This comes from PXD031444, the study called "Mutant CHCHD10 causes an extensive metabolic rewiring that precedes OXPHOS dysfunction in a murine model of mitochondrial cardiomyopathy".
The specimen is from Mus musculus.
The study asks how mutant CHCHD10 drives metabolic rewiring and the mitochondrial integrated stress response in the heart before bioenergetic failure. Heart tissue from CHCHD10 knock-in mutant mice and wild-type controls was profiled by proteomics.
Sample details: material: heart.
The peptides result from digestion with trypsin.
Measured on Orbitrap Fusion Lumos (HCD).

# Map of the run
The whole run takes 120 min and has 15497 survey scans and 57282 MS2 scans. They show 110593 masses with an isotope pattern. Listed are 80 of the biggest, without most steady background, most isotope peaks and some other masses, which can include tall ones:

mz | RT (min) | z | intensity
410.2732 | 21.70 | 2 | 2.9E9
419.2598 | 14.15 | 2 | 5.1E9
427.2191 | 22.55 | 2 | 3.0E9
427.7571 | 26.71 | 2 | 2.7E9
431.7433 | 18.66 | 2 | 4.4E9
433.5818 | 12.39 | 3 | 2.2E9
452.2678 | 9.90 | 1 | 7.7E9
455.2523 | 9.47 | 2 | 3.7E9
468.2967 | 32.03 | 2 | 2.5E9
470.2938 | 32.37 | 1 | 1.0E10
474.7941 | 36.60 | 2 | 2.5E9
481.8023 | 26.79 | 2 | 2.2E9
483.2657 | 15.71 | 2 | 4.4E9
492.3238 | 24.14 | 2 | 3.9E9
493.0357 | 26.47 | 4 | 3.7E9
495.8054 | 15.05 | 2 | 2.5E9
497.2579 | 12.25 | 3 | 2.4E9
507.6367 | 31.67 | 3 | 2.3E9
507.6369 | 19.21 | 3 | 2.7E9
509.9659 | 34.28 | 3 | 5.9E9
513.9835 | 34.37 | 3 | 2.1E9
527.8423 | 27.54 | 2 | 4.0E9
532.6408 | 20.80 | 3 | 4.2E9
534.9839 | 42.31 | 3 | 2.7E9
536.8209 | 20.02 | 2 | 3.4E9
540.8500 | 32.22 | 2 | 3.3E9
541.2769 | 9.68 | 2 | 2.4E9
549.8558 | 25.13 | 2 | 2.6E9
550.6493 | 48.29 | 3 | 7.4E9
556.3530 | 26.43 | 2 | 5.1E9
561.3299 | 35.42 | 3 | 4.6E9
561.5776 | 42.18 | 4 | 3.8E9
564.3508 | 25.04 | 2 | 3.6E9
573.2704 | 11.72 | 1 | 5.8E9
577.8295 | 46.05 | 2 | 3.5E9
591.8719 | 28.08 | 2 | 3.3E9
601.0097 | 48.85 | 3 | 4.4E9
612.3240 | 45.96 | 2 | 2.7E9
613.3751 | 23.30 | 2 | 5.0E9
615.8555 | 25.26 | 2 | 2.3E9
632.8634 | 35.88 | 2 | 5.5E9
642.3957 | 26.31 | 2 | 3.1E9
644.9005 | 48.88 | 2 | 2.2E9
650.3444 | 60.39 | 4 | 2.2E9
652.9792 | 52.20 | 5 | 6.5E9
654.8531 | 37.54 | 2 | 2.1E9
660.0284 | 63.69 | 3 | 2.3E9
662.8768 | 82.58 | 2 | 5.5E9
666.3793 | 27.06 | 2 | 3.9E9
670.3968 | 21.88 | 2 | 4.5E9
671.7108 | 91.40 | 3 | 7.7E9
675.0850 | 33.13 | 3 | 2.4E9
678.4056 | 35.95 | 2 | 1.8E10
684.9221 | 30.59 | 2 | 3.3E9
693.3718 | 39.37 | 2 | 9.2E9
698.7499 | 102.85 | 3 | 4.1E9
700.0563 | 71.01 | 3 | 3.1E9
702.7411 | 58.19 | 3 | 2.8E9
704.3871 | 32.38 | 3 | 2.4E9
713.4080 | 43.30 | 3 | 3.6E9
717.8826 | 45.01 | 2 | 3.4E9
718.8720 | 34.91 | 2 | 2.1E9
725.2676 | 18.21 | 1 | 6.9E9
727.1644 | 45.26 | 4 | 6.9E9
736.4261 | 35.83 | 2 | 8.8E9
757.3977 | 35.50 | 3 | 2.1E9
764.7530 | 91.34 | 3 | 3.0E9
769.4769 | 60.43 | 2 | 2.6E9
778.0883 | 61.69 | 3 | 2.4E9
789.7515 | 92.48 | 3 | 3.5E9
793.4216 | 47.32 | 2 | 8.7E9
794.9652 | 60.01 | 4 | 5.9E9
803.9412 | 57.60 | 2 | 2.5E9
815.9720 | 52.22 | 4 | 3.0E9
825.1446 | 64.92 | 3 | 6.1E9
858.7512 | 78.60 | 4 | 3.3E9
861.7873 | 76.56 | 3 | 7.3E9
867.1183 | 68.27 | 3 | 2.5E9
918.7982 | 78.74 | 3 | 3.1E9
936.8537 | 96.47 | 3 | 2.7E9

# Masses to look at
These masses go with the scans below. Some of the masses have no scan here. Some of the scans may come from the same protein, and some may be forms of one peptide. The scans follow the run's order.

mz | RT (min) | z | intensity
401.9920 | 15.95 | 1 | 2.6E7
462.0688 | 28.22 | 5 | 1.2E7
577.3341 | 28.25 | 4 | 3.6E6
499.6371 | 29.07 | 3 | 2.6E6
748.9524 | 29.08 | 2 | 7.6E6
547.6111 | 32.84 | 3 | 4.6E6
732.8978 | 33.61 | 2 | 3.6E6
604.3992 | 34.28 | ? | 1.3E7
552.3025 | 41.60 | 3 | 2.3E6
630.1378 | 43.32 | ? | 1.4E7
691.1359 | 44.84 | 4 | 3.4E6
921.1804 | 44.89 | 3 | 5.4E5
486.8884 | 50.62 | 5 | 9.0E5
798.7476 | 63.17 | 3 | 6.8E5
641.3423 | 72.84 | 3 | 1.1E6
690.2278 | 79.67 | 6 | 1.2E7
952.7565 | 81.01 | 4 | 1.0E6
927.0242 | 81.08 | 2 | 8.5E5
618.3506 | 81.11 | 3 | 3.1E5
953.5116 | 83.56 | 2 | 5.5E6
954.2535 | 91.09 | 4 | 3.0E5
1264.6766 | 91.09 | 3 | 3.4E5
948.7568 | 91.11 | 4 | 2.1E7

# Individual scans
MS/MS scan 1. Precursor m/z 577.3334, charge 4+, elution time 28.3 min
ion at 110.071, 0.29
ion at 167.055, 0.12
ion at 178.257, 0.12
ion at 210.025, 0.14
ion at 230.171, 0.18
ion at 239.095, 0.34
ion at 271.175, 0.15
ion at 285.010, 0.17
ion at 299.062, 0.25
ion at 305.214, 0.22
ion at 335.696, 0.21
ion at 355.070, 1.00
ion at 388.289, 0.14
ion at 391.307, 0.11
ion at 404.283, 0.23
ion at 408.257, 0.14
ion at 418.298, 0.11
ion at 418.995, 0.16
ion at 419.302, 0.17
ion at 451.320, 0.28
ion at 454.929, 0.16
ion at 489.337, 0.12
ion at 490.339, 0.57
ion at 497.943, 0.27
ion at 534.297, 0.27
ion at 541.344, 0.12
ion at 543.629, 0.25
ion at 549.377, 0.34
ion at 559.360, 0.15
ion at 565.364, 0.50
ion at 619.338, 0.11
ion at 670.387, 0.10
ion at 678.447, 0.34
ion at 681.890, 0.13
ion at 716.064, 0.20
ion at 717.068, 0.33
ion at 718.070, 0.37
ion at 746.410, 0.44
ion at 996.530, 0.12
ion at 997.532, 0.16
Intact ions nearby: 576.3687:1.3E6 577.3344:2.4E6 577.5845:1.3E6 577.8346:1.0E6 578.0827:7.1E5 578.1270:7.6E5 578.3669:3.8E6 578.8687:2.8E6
Matched peaks: 451.320: y1+, 565.364: y2+, 678.447: y3+, 408.257: y4++, 404.283: b1+, 541.344: b2+, 271.175: b2++, 670.387: b3+, 335.696: b3++, 681.890: b6++, 454.929: b6+++, 746.410: b7++, 497.943: b7+++, 543.629: b8+++, 619.338: b10+++, 110.071: imm. H, 305.214: whole tag
Best hit: (+304.21)-VHEMEK(+304.21)EHLNK(+304.21), firm, 99%
Protein: Kinesin-1 heavy chain (Kif5b, Q61768)

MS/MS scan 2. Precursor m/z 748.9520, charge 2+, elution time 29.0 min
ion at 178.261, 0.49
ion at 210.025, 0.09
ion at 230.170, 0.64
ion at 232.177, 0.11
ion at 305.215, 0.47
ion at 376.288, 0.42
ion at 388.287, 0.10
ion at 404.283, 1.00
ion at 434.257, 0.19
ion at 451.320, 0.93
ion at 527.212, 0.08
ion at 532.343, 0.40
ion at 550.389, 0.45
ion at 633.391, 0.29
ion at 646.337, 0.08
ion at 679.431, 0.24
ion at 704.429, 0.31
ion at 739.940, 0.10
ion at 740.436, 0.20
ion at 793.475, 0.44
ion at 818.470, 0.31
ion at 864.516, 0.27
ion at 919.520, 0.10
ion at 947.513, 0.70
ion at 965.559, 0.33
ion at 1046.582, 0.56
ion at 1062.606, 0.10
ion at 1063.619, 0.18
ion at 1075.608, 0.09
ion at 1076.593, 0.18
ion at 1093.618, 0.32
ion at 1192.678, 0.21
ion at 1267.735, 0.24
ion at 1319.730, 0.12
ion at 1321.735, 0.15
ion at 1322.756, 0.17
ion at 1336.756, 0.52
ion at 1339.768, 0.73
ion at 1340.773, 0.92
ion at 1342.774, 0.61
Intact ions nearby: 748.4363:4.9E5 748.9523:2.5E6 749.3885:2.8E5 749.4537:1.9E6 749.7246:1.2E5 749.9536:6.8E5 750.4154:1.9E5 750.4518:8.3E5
Matched peaks: 451.320: y1+, 550.389: y2+, 679.431: y3+, 793.475: y4+, 864.516: y5+, 965.559: y6+, 1093.618: y7+, 404.283: b1+, 532.343: b2+, 633.391: b3+, 704.429: b4+, 818.470: b5+, 947.513: b6+, 1046.582: b7+, 1075.608: y7-H2O+, 1076.593: y7-NH3+, 376.288: a1+, 919.520: a6+, 739.940: prec-H2O++, 740.436: prec-NH3++, 305.215: whole tag
Best hit: (+304.21)-VQTANEVK(+304.21), firm, 99%
Protein: Kinesin-1 heavy chain (Kif5b, Q61768)

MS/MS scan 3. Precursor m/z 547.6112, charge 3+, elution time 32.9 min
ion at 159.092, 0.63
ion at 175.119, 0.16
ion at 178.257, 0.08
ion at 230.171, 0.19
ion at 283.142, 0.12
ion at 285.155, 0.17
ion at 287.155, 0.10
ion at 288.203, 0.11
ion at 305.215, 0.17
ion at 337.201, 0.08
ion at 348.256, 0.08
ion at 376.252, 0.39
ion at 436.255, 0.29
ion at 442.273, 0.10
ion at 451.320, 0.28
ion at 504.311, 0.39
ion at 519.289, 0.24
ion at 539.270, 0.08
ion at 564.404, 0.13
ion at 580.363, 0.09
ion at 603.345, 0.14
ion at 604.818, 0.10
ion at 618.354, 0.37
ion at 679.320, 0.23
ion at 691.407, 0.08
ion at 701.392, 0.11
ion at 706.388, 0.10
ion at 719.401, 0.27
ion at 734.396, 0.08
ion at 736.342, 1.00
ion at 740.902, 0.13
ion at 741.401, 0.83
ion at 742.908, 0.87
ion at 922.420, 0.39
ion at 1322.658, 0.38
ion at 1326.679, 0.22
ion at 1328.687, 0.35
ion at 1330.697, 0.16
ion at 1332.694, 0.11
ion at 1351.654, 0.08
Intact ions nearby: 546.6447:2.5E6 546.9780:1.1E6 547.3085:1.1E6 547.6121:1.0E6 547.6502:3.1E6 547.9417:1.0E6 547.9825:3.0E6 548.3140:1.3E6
Matched peaks: 175.119: y1+, 288.203: y2+, 519.289: y5+, 679.320: y6+, 736.342: y7+, 922.420: y8+, 376.252: b1+, 504.311: b2+, 618.354: b3+, 719.401: b4+, 701.392: b4-H2O+, 348.256: a1+, 691.407: a4+, 159.092: imm. W, 305.215: whole tag
Best hit: (+304.21)-AQNTWGC(+57.02)GSSLR, firm, 99%
Protein: Prelamin-A/C (Lmna, P48678)

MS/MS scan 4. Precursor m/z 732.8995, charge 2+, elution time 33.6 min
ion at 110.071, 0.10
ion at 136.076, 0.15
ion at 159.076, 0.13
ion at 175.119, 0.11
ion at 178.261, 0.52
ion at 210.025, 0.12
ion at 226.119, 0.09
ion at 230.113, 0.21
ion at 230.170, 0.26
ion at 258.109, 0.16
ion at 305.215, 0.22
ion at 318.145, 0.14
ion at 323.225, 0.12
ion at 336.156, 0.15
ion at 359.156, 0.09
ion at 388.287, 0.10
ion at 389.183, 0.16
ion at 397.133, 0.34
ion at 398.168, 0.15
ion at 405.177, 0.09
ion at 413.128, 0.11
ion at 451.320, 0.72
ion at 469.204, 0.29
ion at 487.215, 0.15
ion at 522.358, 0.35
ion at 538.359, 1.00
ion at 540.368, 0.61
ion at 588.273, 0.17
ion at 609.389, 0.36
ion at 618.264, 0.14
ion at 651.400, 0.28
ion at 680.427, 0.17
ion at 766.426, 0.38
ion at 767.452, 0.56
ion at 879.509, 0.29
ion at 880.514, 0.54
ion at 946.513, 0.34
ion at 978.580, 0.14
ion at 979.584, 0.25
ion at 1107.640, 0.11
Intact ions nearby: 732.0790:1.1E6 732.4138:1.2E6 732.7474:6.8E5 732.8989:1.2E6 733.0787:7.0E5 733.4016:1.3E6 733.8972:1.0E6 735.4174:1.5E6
Matched peaks: 451.320: y1+, 522.358: y2+, 651.400: y3+, 766.426: y4+, 879.509: y5+, 978.580: y6+, 159.076: b2+, 230.113: b3+, 359.156: b4+, 487.215: b6+, 398.168: b5-H2O+, 469.204: b6-H2O+, 258.109: internal GAE, 305.215: whole tag
Best hit: TGAEGAVLDEAK(+304.21), firm, 99%
Protein: Kinesin-1 heavy chain (Kif5b, Q61768) (or a close relative)

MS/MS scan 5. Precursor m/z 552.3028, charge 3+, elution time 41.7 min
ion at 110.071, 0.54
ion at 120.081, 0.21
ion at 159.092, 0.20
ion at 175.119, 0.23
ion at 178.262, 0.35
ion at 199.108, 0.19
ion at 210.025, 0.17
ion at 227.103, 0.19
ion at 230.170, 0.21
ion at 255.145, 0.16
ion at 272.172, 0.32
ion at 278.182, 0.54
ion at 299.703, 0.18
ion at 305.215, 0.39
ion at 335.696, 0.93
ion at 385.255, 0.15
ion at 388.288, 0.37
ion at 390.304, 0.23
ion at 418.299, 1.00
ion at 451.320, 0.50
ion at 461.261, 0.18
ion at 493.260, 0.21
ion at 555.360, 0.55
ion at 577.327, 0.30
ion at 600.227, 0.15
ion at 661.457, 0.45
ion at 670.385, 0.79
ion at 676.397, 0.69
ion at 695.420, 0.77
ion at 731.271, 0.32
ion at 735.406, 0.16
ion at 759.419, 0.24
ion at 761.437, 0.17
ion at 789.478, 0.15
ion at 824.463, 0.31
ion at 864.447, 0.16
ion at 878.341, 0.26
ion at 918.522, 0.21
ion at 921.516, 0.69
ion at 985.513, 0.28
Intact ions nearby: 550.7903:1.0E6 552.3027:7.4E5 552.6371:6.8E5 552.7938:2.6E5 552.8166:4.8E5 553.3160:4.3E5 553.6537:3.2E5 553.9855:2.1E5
Matched peaks: 175.119: y1+, 272.172: y2+, 385.255: y3+, 759.419: y7+, 985.513: y9+, 493.260: y9++, 418.299: b1+, 555.360: b2+, 278.182: b2++, 670.385: b3+, 335.696: b3++, 255.145: y2-NH3+, 695.420: y7-CH4SO+, 824.463: y8-CH4SO+, 921.516: y9-CH4SO+, 461.261: y9-CH4SO++, 390.304: a1+, 199.108: internal PE-CO, 227.103: internal PE, 110.071: imm. H, 305.215: whole tag
Best hit: (+304.21)-LHDPEGM(+15.99)GIIPR, firm, 99%
Protein: Kinesin-1 heavy chain (Kif5b, Q61768)

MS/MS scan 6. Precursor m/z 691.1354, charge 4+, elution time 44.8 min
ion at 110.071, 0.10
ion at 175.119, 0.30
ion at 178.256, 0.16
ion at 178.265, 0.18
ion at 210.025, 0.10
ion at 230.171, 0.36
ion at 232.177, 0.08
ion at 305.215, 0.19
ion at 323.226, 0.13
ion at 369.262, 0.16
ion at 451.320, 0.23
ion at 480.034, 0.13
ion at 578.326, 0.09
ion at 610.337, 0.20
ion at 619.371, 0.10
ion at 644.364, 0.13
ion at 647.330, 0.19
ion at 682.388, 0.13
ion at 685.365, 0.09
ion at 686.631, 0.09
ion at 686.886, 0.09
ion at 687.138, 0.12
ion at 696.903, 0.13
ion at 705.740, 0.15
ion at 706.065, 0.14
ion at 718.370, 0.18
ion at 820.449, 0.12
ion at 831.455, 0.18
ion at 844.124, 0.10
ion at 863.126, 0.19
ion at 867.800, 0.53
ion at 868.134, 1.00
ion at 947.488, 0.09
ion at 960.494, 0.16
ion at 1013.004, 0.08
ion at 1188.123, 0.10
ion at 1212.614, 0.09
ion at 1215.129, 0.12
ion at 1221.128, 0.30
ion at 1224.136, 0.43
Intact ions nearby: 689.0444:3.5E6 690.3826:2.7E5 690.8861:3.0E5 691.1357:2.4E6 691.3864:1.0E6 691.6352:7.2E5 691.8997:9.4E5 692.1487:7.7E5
Matched peaks: 175.119: y1+, 647.330: y5+, 718.370: y6+, 831.455: y7+, 960.494: y8+, 696.903: y9++, 947.488: y13++, 1013.004: y14++, 369.262: b1++, 685.365: b6++, 644.364: b8+++, 705.740: b10+++, 686.631: prec-H2O++++, 686.886: prec-NH3++++, 305.215: whole tag, 687.138: prec-NH3++++ 13C
Best hit: (+304.21)-K(+304.21)MEENEK(+304.21)ELAAC(+57.02)QLR, firm, 99%
Protein: Kinesin-1 heavy chain (Kif5b, Q61768)

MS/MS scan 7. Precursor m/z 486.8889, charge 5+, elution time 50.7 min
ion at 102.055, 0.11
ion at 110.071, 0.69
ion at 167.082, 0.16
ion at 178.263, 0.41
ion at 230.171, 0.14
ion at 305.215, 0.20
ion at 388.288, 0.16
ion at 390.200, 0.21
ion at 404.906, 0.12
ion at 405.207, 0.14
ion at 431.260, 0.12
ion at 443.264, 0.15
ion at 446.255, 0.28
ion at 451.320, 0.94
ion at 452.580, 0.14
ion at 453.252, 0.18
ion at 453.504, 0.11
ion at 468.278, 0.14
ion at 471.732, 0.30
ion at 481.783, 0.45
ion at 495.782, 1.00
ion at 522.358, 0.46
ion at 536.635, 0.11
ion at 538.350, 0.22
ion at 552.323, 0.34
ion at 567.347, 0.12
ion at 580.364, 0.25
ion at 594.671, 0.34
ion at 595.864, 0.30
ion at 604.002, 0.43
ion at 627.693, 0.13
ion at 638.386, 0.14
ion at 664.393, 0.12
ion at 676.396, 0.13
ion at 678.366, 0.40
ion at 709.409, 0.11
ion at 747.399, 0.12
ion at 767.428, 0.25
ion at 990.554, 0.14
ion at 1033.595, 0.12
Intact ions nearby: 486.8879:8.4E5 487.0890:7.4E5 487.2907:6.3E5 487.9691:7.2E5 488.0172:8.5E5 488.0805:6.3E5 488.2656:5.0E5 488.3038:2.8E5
Matched peaks: 451.320: y1+, 522.358: y2+, 538.350: y7++, 595.864: y8++, 664.393: y9++, 443.264: y9+++, 431.260: b5++, 990.554: b6+, 495.782: b6++, 552.323: b7++, 678.366: b9++, 452.580: b9+++, 604.002: b13+++, 102.055: imm. E, 110.071: imm. H, 305.215: whole tag
Best hit: (+304.21)-RTLEGELHDLRGQVAK(+304.21), firm, 99%
Protein: Prelamin-A/C (Lmna, P48678)

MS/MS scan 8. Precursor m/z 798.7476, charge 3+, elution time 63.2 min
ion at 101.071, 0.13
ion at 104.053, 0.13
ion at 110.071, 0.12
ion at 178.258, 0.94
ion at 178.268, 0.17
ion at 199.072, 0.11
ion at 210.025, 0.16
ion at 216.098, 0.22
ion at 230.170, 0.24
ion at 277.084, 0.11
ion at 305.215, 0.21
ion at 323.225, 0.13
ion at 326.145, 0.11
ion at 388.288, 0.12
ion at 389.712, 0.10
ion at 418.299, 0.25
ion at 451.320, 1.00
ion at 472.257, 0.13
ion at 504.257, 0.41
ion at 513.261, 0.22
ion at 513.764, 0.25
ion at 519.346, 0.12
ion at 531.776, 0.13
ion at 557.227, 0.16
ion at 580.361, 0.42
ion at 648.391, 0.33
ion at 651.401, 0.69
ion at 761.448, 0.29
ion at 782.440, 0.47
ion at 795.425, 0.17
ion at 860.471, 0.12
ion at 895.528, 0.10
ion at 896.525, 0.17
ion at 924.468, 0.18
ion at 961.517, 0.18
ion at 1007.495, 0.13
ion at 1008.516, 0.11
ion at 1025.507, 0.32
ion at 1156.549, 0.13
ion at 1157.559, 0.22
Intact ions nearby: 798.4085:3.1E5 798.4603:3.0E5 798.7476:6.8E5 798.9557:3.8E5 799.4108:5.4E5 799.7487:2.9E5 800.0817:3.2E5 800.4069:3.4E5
Matched peaks: 451.320: y1+, 580.361: y2+, 651.401: y3+, 782.440: y4+, 895.528: y5+, 418.299: b1+, 519.346: b2+, 648.391: b3+, 795.425: b4+, 924.468: b5+, 1025.507: b6+, 1156.549: b7+, 860.471: b5-CH4SO+, 961.517: b6-CH4SO+, 1007.495: b6-H2O+, 216.098: internal QS, 277.084: internal EM(+15.99), 101.071: imm. Q, 104.053: imm. M, 305.215: whole tag
Best hit: (+304.21)-LTEM(+15.99)ETMQSQLMAEK(+304.21), firm, 99%
Protein: Myosin-9 (Myh9, Q8VDD5)

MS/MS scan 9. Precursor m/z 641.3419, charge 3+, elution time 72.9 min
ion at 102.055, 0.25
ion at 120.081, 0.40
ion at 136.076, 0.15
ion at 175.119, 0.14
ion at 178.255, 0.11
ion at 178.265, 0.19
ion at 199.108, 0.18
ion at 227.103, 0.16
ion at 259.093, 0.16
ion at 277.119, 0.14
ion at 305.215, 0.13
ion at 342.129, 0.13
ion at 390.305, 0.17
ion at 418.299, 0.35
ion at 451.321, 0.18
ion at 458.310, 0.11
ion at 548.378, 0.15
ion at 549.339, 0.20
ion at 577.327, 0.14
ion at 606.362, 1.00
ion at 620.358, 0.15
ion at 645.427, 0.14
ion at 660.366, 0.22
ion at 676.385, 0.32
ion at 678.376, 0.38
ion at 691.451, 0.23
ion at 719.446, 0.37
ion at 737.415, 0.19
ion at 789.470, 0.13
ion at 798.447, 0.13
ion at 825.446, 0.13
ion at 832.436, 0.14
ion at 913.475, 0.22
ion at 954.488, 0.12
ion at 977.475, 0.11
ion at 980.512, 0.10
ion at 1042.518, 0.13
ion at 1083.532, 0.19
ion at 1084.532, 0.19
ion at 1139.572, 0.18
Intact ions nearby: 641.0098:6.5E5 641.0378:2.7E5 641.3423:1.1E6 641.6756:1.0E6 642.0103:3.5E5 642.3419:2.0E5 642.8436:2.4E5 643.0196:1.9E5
Matched peaks: 175.119: y1+, 458.310: y4+, 977.475: y8+, 418.299: b1+, 549.339: b2+, 606.362: b3+, 719.446: b4+, 798.447: y7-CH4SO+, 913.475: y8-CH4SO+, 1042.518: y9-CH4SO+, 1139.572: y10-CH4SO+, 390.305: a1+, 691.451: a4+, 342.129: internal PED, 102.055: imm. E, 305.215: whole tag
Best hit: (+304.21)-IMGIPEDEQM(+15.99)GLLR, firm, 99%
Protein: Myosin-9 (Myh9, Q8VDD5)

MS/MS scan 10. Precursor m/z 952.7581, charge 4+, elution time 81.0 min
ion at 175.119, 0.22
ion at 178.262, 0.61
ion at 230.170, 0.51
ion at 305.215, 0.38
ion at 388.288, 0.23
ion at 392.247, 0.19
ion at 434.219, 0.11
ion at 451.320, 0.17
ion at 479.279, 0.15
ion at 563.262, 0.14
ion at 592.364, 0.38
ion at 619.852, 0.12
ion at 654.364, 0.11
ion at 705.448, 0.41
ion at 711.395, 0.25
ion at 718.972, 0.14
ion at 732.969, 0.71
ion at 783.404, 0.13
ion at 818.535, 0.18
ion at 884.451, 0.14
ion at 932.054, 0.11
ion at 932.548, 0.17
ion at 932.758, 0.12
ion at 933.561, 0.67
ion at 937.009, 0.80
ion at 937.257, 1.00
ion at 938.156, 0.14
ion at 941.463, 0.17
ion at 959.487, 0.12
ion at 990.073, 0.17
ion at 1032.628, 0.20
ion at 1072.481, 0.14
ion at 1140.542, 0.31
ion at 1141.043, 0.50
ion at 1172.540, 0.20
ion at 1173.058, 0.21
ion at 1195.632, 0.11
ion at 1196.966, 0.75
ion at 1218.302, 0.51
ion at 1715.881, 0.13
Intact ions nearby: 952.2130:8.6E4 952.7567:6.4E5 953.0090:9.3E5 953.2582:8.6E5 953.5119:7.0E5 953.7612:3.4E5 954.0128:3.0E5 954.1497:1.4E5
Matched peaks: 175.119: y1+, 434.219: y3+, 563.262: y4+, 1172.540: y16++, 392.247: b1+, 479.279: b2+, 592.364: b3+, 705.448: b4+, 818.535: b5+, 933.561: b6+, 1032.628: b7+, 732.969: b8++, 932.054: b11++, 1140.542: y16-CH4SO++, 305.215: whole tag, 932.548: b11++ 13C, 1141.043: y16-CH4SO++ 13C
Best hit: (+304.21)-SSILLDVK(+304.21)PWDDETDM(+15.99)TK(+304.21)LEEC(+57.02)VR, firm, 99%
Protein: Elongation factor 1-beta (Eef1b, O70251)

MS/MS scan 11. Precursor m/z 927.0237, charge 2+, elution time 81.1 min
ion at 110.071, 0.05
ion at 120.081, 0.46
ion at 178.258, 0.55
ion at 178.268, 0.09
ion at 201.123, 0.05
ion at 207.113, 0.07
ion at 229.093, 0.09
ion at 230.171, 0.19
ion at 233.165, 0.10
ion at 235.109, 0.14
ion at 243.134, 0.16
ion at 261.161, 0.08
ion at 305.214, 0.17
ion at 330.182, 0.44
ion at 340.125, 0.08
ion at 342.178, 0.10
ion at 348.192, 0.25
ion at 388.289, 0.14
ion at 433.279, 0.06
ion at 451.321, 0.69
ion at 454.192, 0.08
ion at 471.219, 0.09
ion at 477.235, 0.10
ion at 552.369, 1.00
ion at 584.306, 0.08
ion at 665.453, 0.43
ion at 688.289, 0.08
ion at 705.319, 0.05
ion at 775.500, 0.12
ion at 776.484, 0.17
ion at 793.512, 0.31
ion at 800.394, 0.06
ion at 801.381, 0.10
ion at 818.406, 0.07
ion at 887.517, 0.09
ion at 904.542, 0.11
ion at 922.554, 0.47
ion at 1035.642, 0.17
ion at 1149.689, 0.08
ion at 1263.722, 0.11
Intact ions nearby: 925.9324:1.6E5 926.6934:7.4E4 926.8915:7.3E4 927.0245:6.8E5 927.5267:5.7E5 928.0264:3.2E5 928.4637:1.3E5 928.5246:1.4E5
Matched peaks: 451.321: y1+, 552.369: y2+, 665.453: y3+, 793.512: y4+, 922.554: y5+, 1035.642: y6+, 1149.689: y7+, 1263.722: y8+, 201.123: b2+, 348.192: b3+, 818.406: b7+, 775.500: y4-H2O+, 776.484: y4-NH3+, 904.542: y5-H2O+, 330.182: b3-H2O+, 800.394: b7-H2O+, 801.381: b7-NH3+, 207.113: internal SF-CO, 229.093: internal NN, 233.165: internal FL-CO, 235.109: internal SF, 243.134: internal LE, 261.161: internal FL, 342.178: internal NNL, 471.219: internal LENN, 477.235: internal SFLE, 120.081: imm. F, 305.214: whole tag
Best hit: ISFLENNLEQLTK(+304.21), firm, 99%
Protein: Kinesin-1 heavy chain (Kif5b, Q61768) (or a close relative)

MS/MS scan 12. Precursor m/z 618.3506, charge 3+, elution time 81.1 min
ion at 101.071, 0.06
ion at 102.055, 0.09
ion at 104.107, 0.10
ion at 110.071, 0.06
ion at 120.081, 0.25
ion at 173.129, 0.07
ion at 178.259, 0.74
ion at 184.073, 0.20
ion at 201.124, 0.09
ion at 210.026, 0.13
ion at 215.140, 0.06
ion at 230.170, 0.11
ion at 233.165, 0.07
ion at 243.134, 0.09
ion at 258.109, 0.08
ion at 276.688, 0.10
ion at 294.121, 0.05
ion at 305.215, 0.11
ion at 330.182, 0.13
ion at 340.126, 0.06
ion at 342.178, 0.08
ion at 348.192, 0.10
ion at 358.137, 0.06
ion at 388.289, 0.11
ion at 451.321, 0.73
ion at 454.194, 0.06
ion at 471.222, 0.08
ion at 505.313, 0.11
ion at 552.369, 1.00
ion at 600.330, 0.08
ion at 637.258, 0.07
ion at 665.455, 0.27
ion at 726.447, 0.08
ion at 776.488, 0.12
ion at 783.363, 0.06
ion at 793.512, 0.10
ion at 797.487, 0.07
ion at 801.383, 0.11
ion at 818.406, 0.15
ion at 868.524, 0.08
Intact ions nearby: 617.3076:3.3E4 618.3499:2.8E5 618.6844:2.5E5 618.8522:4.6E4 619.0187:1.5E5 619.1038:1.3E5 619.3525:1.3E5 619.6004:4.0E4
Same neutral mass as scan 11, in a different charge state and at about the same time. Recurring here: scan 11's b2+, b3+, b7+, y1+, y2+, y3+ and y4+.
Matched peaks: 451.321: y1+, 552.369: y2+, 276.688: y2++, 665.455: y3+, 793.512: y4+, 201.124: b2+, 348.192: b3+, 818.406: b7+, 776.488: y4-NH3+, 330.182: b3-H2O+, 801.383: b7-NH3+, 173.129: a2+, 215.140: internal LT, 243.134: internal LE, 258.109: internal EQ, 340.126: internal ENN-H2O, 342.178: internal NNL, 358.137: internal ENN, 471.222: internal LENN, 101.071: imm. Q, 102.055: imm. E, 120.081: imm. F, 305.215: whole tag
Best hit: ISFLENNLEQLTK(+304.21), firm, 99%
Protein: Kinesin-1 heavy chain (Kif5b, Q61768) (or a close relative)

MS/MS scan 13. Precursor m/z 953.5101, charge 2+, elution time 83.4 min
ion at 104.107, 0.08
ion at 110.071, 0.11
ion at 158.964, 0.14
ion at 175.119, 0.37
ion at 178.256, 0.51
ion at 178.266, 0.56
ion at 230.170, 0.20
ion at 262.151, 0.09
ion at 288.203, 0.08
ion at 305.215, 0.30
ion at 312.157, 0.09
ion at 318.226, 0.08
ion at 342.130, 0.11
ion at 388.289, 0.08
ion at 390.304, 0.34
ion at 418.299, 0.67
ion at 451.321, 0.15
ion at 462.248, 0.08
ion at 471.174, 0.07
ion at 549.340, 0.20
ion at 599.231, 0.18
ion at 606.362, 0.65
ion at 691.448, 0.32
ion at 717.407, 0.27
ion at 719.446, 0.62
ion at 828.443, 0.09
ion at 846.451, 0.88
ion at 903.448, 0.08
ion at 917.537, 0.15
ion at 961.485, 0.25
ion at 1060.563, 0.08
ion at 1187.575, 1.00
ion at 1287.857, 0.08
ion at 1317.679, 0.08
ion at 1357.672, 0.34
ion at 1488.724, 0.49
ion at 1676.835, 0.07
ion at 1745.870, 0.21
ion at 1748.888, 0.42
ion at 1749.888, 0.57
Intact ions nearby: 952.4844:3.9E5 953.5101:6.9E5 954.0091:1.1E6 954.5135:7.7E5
Relative to scan 9, this peptide measures about 16.00 Da lighter. Recurring here: that scan's b1+, b2+, b3+, b4+ and y1+. Shifted by that mass: scan 9's y8+ to 961.485.
Matched peaks: 175.119: y1+, 288.203: y2+, 717.407: y6+, 846.451: y7+, 961.485: y8+, 1187.575: y10+, 1357.672: y12+, 1488.724: y13+, 418.299: b1+, 549.340: b2+, 606.362: b3+, 719.446: b4+, 1060.563: b7+, 1317.679: b9+, 828.443: y7-H2O+, 390.304: a1+, 691.448: a4+, 342.130: internal PED, 471.174: internal PEDE, 599.231: internal PEDEQ, 305.215: whole tag
Best hit: (+304.21)-IMGIPEDEQMGLLR, firm, 99%
Protein: Myosin-9 (Myh9, Q8VDD5)

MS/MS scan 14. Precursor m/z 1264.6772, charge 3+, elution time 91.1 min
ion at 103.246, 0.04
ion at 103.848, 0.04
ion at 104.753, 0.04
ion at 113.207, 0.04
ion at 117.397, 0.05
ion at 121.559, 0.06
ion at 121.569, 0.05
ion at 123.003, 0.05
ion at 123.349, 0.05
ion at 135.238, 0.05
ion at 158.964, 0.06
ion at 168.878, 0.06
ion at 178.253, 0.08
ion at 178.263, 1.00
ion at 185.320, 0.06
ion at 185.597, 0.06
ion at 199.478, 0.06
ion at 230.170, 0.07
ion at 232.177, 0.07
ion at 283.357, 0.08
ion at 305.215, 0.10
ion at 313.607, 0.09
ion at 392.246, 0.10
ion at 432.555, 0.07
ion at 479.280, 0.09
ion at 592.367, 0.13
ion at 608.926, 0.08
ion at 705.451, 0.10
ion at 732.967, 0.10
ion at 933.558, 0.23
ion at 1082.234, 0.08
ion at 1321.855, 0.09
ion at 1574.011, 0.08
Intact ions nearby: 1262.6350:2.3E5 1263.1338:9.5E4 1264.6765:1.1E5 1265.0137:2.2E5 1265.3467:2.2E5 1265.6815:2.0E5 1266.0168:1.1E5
Compared with scan 10, this peptide measures about 15.99 Da lighter. Shared peaks include that scan's b1+, b2+, b3+, b4+, b6+ and b8++.
Matched peaks: 392.246: b1+, 479.280: b2+, 592.367: b3+, 705.451: b4+, 933.558: b6+, 732.967: b8++, 305.215: whole tag
Best hit: (+304.21)-SSILLDVK(+304.21)PWDDETDMTK(+304.21)LEEC(+57.02)VR, good, 90%
Protein: Elongation factor 1-beta (Eef1b, O70251)

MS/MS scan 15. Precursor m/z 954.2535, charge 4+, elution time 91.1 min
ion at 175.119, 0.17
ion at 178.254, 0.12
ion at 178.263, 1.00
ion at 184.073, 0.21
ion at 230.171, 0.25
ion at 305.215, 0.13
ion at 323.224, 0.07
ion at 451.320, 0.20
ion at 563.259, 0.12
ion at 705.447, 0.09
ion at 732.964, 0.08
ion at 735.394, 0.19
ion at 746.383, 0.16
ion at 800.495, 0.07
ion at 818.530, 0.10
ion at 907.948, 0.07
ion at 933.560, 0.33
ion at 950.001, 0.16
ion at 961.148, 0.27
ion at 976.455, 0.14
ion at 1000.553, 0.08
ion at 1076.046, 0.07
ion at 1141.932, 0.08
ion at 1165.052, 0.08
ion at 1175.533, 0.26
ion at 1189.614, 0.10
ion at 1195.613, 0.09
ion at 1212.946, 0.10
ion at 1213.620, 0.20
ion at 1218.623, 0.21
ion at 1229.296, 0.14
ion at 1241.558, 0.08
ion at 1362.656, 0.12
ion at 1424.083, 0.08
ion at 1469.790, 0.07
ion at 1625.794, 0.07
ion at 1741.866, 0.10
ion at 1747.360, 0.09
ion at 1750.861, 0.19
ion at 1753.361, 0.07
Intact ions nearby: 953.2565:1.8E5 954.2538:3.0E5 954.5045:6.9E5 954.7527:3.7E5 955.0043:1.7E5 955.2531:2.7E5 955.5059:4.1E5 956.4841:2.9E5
Matched peaks: 175.119: y1+, 563.259: y4+, 1469.790: y9+, 735.394: y9++, 907.948: y12++, 976.455: y13++, 1175.533: y16++, 961.148: y18+++, 705.447: b4+, 818.530: b5+, 933.560: b6+, 732.964: b8++, 1000.553: b12++, 950.001: prec-NH3++++, 305.215: whole tag
Best hit: (+304.21)-SSILLDVK(+304.21)PWDDETDMTK(+304.21)LEEC(+57.02)VR with a sodium ion in place of a proton (+21.982 Da) (unlocalised), tentative, 40%
Protein: Elongation factor 1-beta (Eef1b, O70251), if the peptide is right

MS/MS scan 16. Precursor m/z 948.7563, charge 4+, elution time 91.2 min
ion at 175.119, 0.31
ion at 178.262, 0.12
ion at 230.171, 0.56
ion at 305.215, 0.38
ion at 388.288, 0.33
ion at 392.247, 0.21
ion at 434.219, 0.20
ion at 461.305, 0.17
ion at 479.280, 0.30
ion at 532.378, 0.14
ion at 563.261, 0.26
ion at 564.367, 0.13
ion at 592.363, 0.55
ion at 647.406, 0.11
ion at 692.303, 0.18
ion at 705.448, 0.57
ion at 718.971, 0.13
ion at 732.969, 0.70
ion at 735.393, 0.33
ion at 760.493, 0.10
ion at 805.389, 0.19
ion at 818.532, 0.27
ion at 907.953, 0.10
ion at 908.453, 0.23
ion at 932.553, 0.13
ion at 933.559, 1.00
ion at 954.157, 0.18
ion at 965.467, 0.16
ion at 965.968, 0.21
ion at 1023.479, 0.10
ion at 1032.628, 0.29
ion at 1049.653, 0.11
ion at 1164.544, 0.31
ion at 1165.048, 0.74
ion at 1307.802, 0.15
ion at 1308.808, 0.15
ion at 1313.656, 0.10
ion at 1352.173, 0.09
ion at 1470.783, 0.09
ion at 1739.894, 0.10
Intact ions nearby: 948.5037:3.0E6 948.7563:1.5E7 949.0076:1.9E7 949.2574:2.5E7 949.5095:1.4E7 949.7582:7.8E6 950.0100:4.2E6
Same neutral mass as scan 14, at another charge and at about the same time. Shared peaks include scan 14's b1+, b2+, b3+, b4+, b6+ and b8++.
Matched peaks: 175.119: y1+, 434.219: y3+, 563.261: y4+, 692.303: y5+, 805.389: y6+, 735.393: y9++, 907.953: y12++, 965.467: y13++, 1164.544: y16++, 392.247: b1+, 479.280: b2+, 592.363: b3+, 705.448: b4+, 818.532: b5+, 933.559: b6+, 1032.628: b7+, 732.969: b8++, 564.367: a3+, 532.378: internal VK(+304.21), 647.406: internal DVK(+304.21), 760.493: internal LDVK(+304.21), 305.215: whole tag, 965.968: y13++ 13C, 1165.048: y16++ 13C
Best hit: (+304.21)-SSILLDVK(+304.21)PWDDETDMTK(+304.21)LEEC(+57.02)VR, firm, 99%
Protein: Elongation factor 1-beta (Eef1b, O70251)

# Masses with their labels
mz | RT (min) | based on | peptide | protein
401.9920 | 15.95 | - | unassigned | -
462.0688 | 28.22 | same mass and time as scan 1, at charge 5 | (+304.21)-VHEMEK(+304.21)EHLNK(+304.21) | Kif5b
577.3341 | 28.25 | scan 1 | (+304.21)-VHEMEK(+304.21)EHLNK(+304.21) | Kif5b
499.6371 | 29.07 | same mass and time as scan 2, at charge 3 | (+304.21)-VQTANEVK(+304.21) | Kif5b
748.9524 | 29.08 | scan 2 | (+304.21)-VQTANEVK(+304.21) | Kif5b
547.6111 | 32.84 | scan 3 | (+304.21)-AQNTWGC(+57.02)GSSLR | Lmna
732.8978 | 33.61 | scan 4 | TGAEGAVLDEAK(+304.21) | Kif5b (or a close relative)
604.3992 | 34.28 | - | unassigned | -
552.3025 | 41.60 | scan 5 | (+304.21)-LHDPEGM(+15.99)GIIPR | Kif5b
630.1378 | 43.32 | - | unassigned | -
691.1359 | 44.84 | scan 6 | (+304.21)-K(+304.21)MEENEK(+304.21)ELAAC(+57.02)QLR | Kif5b
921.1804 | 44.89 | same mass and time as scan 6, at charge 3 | (+304.21)-K(+304.21)MEENEK(+304.21)ELAAC(+57.02)QLR | Kif5b
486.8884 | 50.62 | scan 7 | (+304.21)-RTLEGELHDLRGQVAK(+304.21) | Lmna
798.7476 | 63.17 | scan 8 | (+304.21)-LTEM(+15.99)ETMQSQLMAEK(+304.21) | Myh9
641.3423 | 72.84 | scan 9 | (+304.21)-IMGIPEDEQM(+15.99)GLLR | Myh9
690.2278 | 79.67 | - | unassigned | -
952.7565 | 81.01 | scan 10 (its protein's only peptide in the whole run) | (+304.21)-SSILLDVK(+304.21)PWDDETDM(+15.99)TK(+304.21)LEEC(+57.02)VR | Eef1b (rests on one peptide)
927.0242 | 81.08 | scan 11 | ISFLENNLEQLTK(+304.21) | Kif5b (or a close relative)
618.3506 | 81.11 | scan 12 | ISFLENNLEQLTK(+304.21) | Kif5b (or a close relative)
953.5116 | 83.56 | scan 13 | (+304.21)-IMGIPEDEQMGLLR | Myh9
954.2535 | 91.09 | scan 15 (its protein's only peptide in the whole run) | (+304.21)-SSILLDVK(+304.21)PWDDETDMTK(+304.21)LEEC(+57.02)VR + a sodium ion in place of a proton (+21.982 Da) (site open) (only a guess) | Eef1b, if the peptide is right (rests on one peptide)
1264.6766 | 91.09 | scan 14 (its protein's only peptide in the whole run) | (+304.21)-SSILLDVK(+304.21)PWDDETDMTK(+304.21)LEEC(+57.02)VR | Eef1b (rests on one peptide)
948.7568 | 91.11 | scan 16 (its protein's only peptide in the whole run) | (+304.21)-SSILLDVK(+304.21)PWDDETDMTK(+304.21)LEEC(+57.02)VR | Eef1b (rests on one peptide)

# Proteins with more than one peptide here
- Scans 1, 2, 4, 5, 6, 11 and 12: 6 peptides of Kinesin-1 heavy chain (Kif5b, Q61768). These scans cover residues 99-110, 241-252, 621-635, 680-698 and 832-844 of its 963 residues. 2 of the peptides could also come from a close relative.
- Scans 3 and 7: 2 peptides of Prelamin-A/C (Lmna, P48678). These scans cover residues 156-171 and 516-527 of its 665 residues.
- Scans 8, 9 and 13: 2 peptides of Myosin-9 (Myh9, Q8VDD5). These scans cover residues 328-341 and 868-882 of its 1960 residues.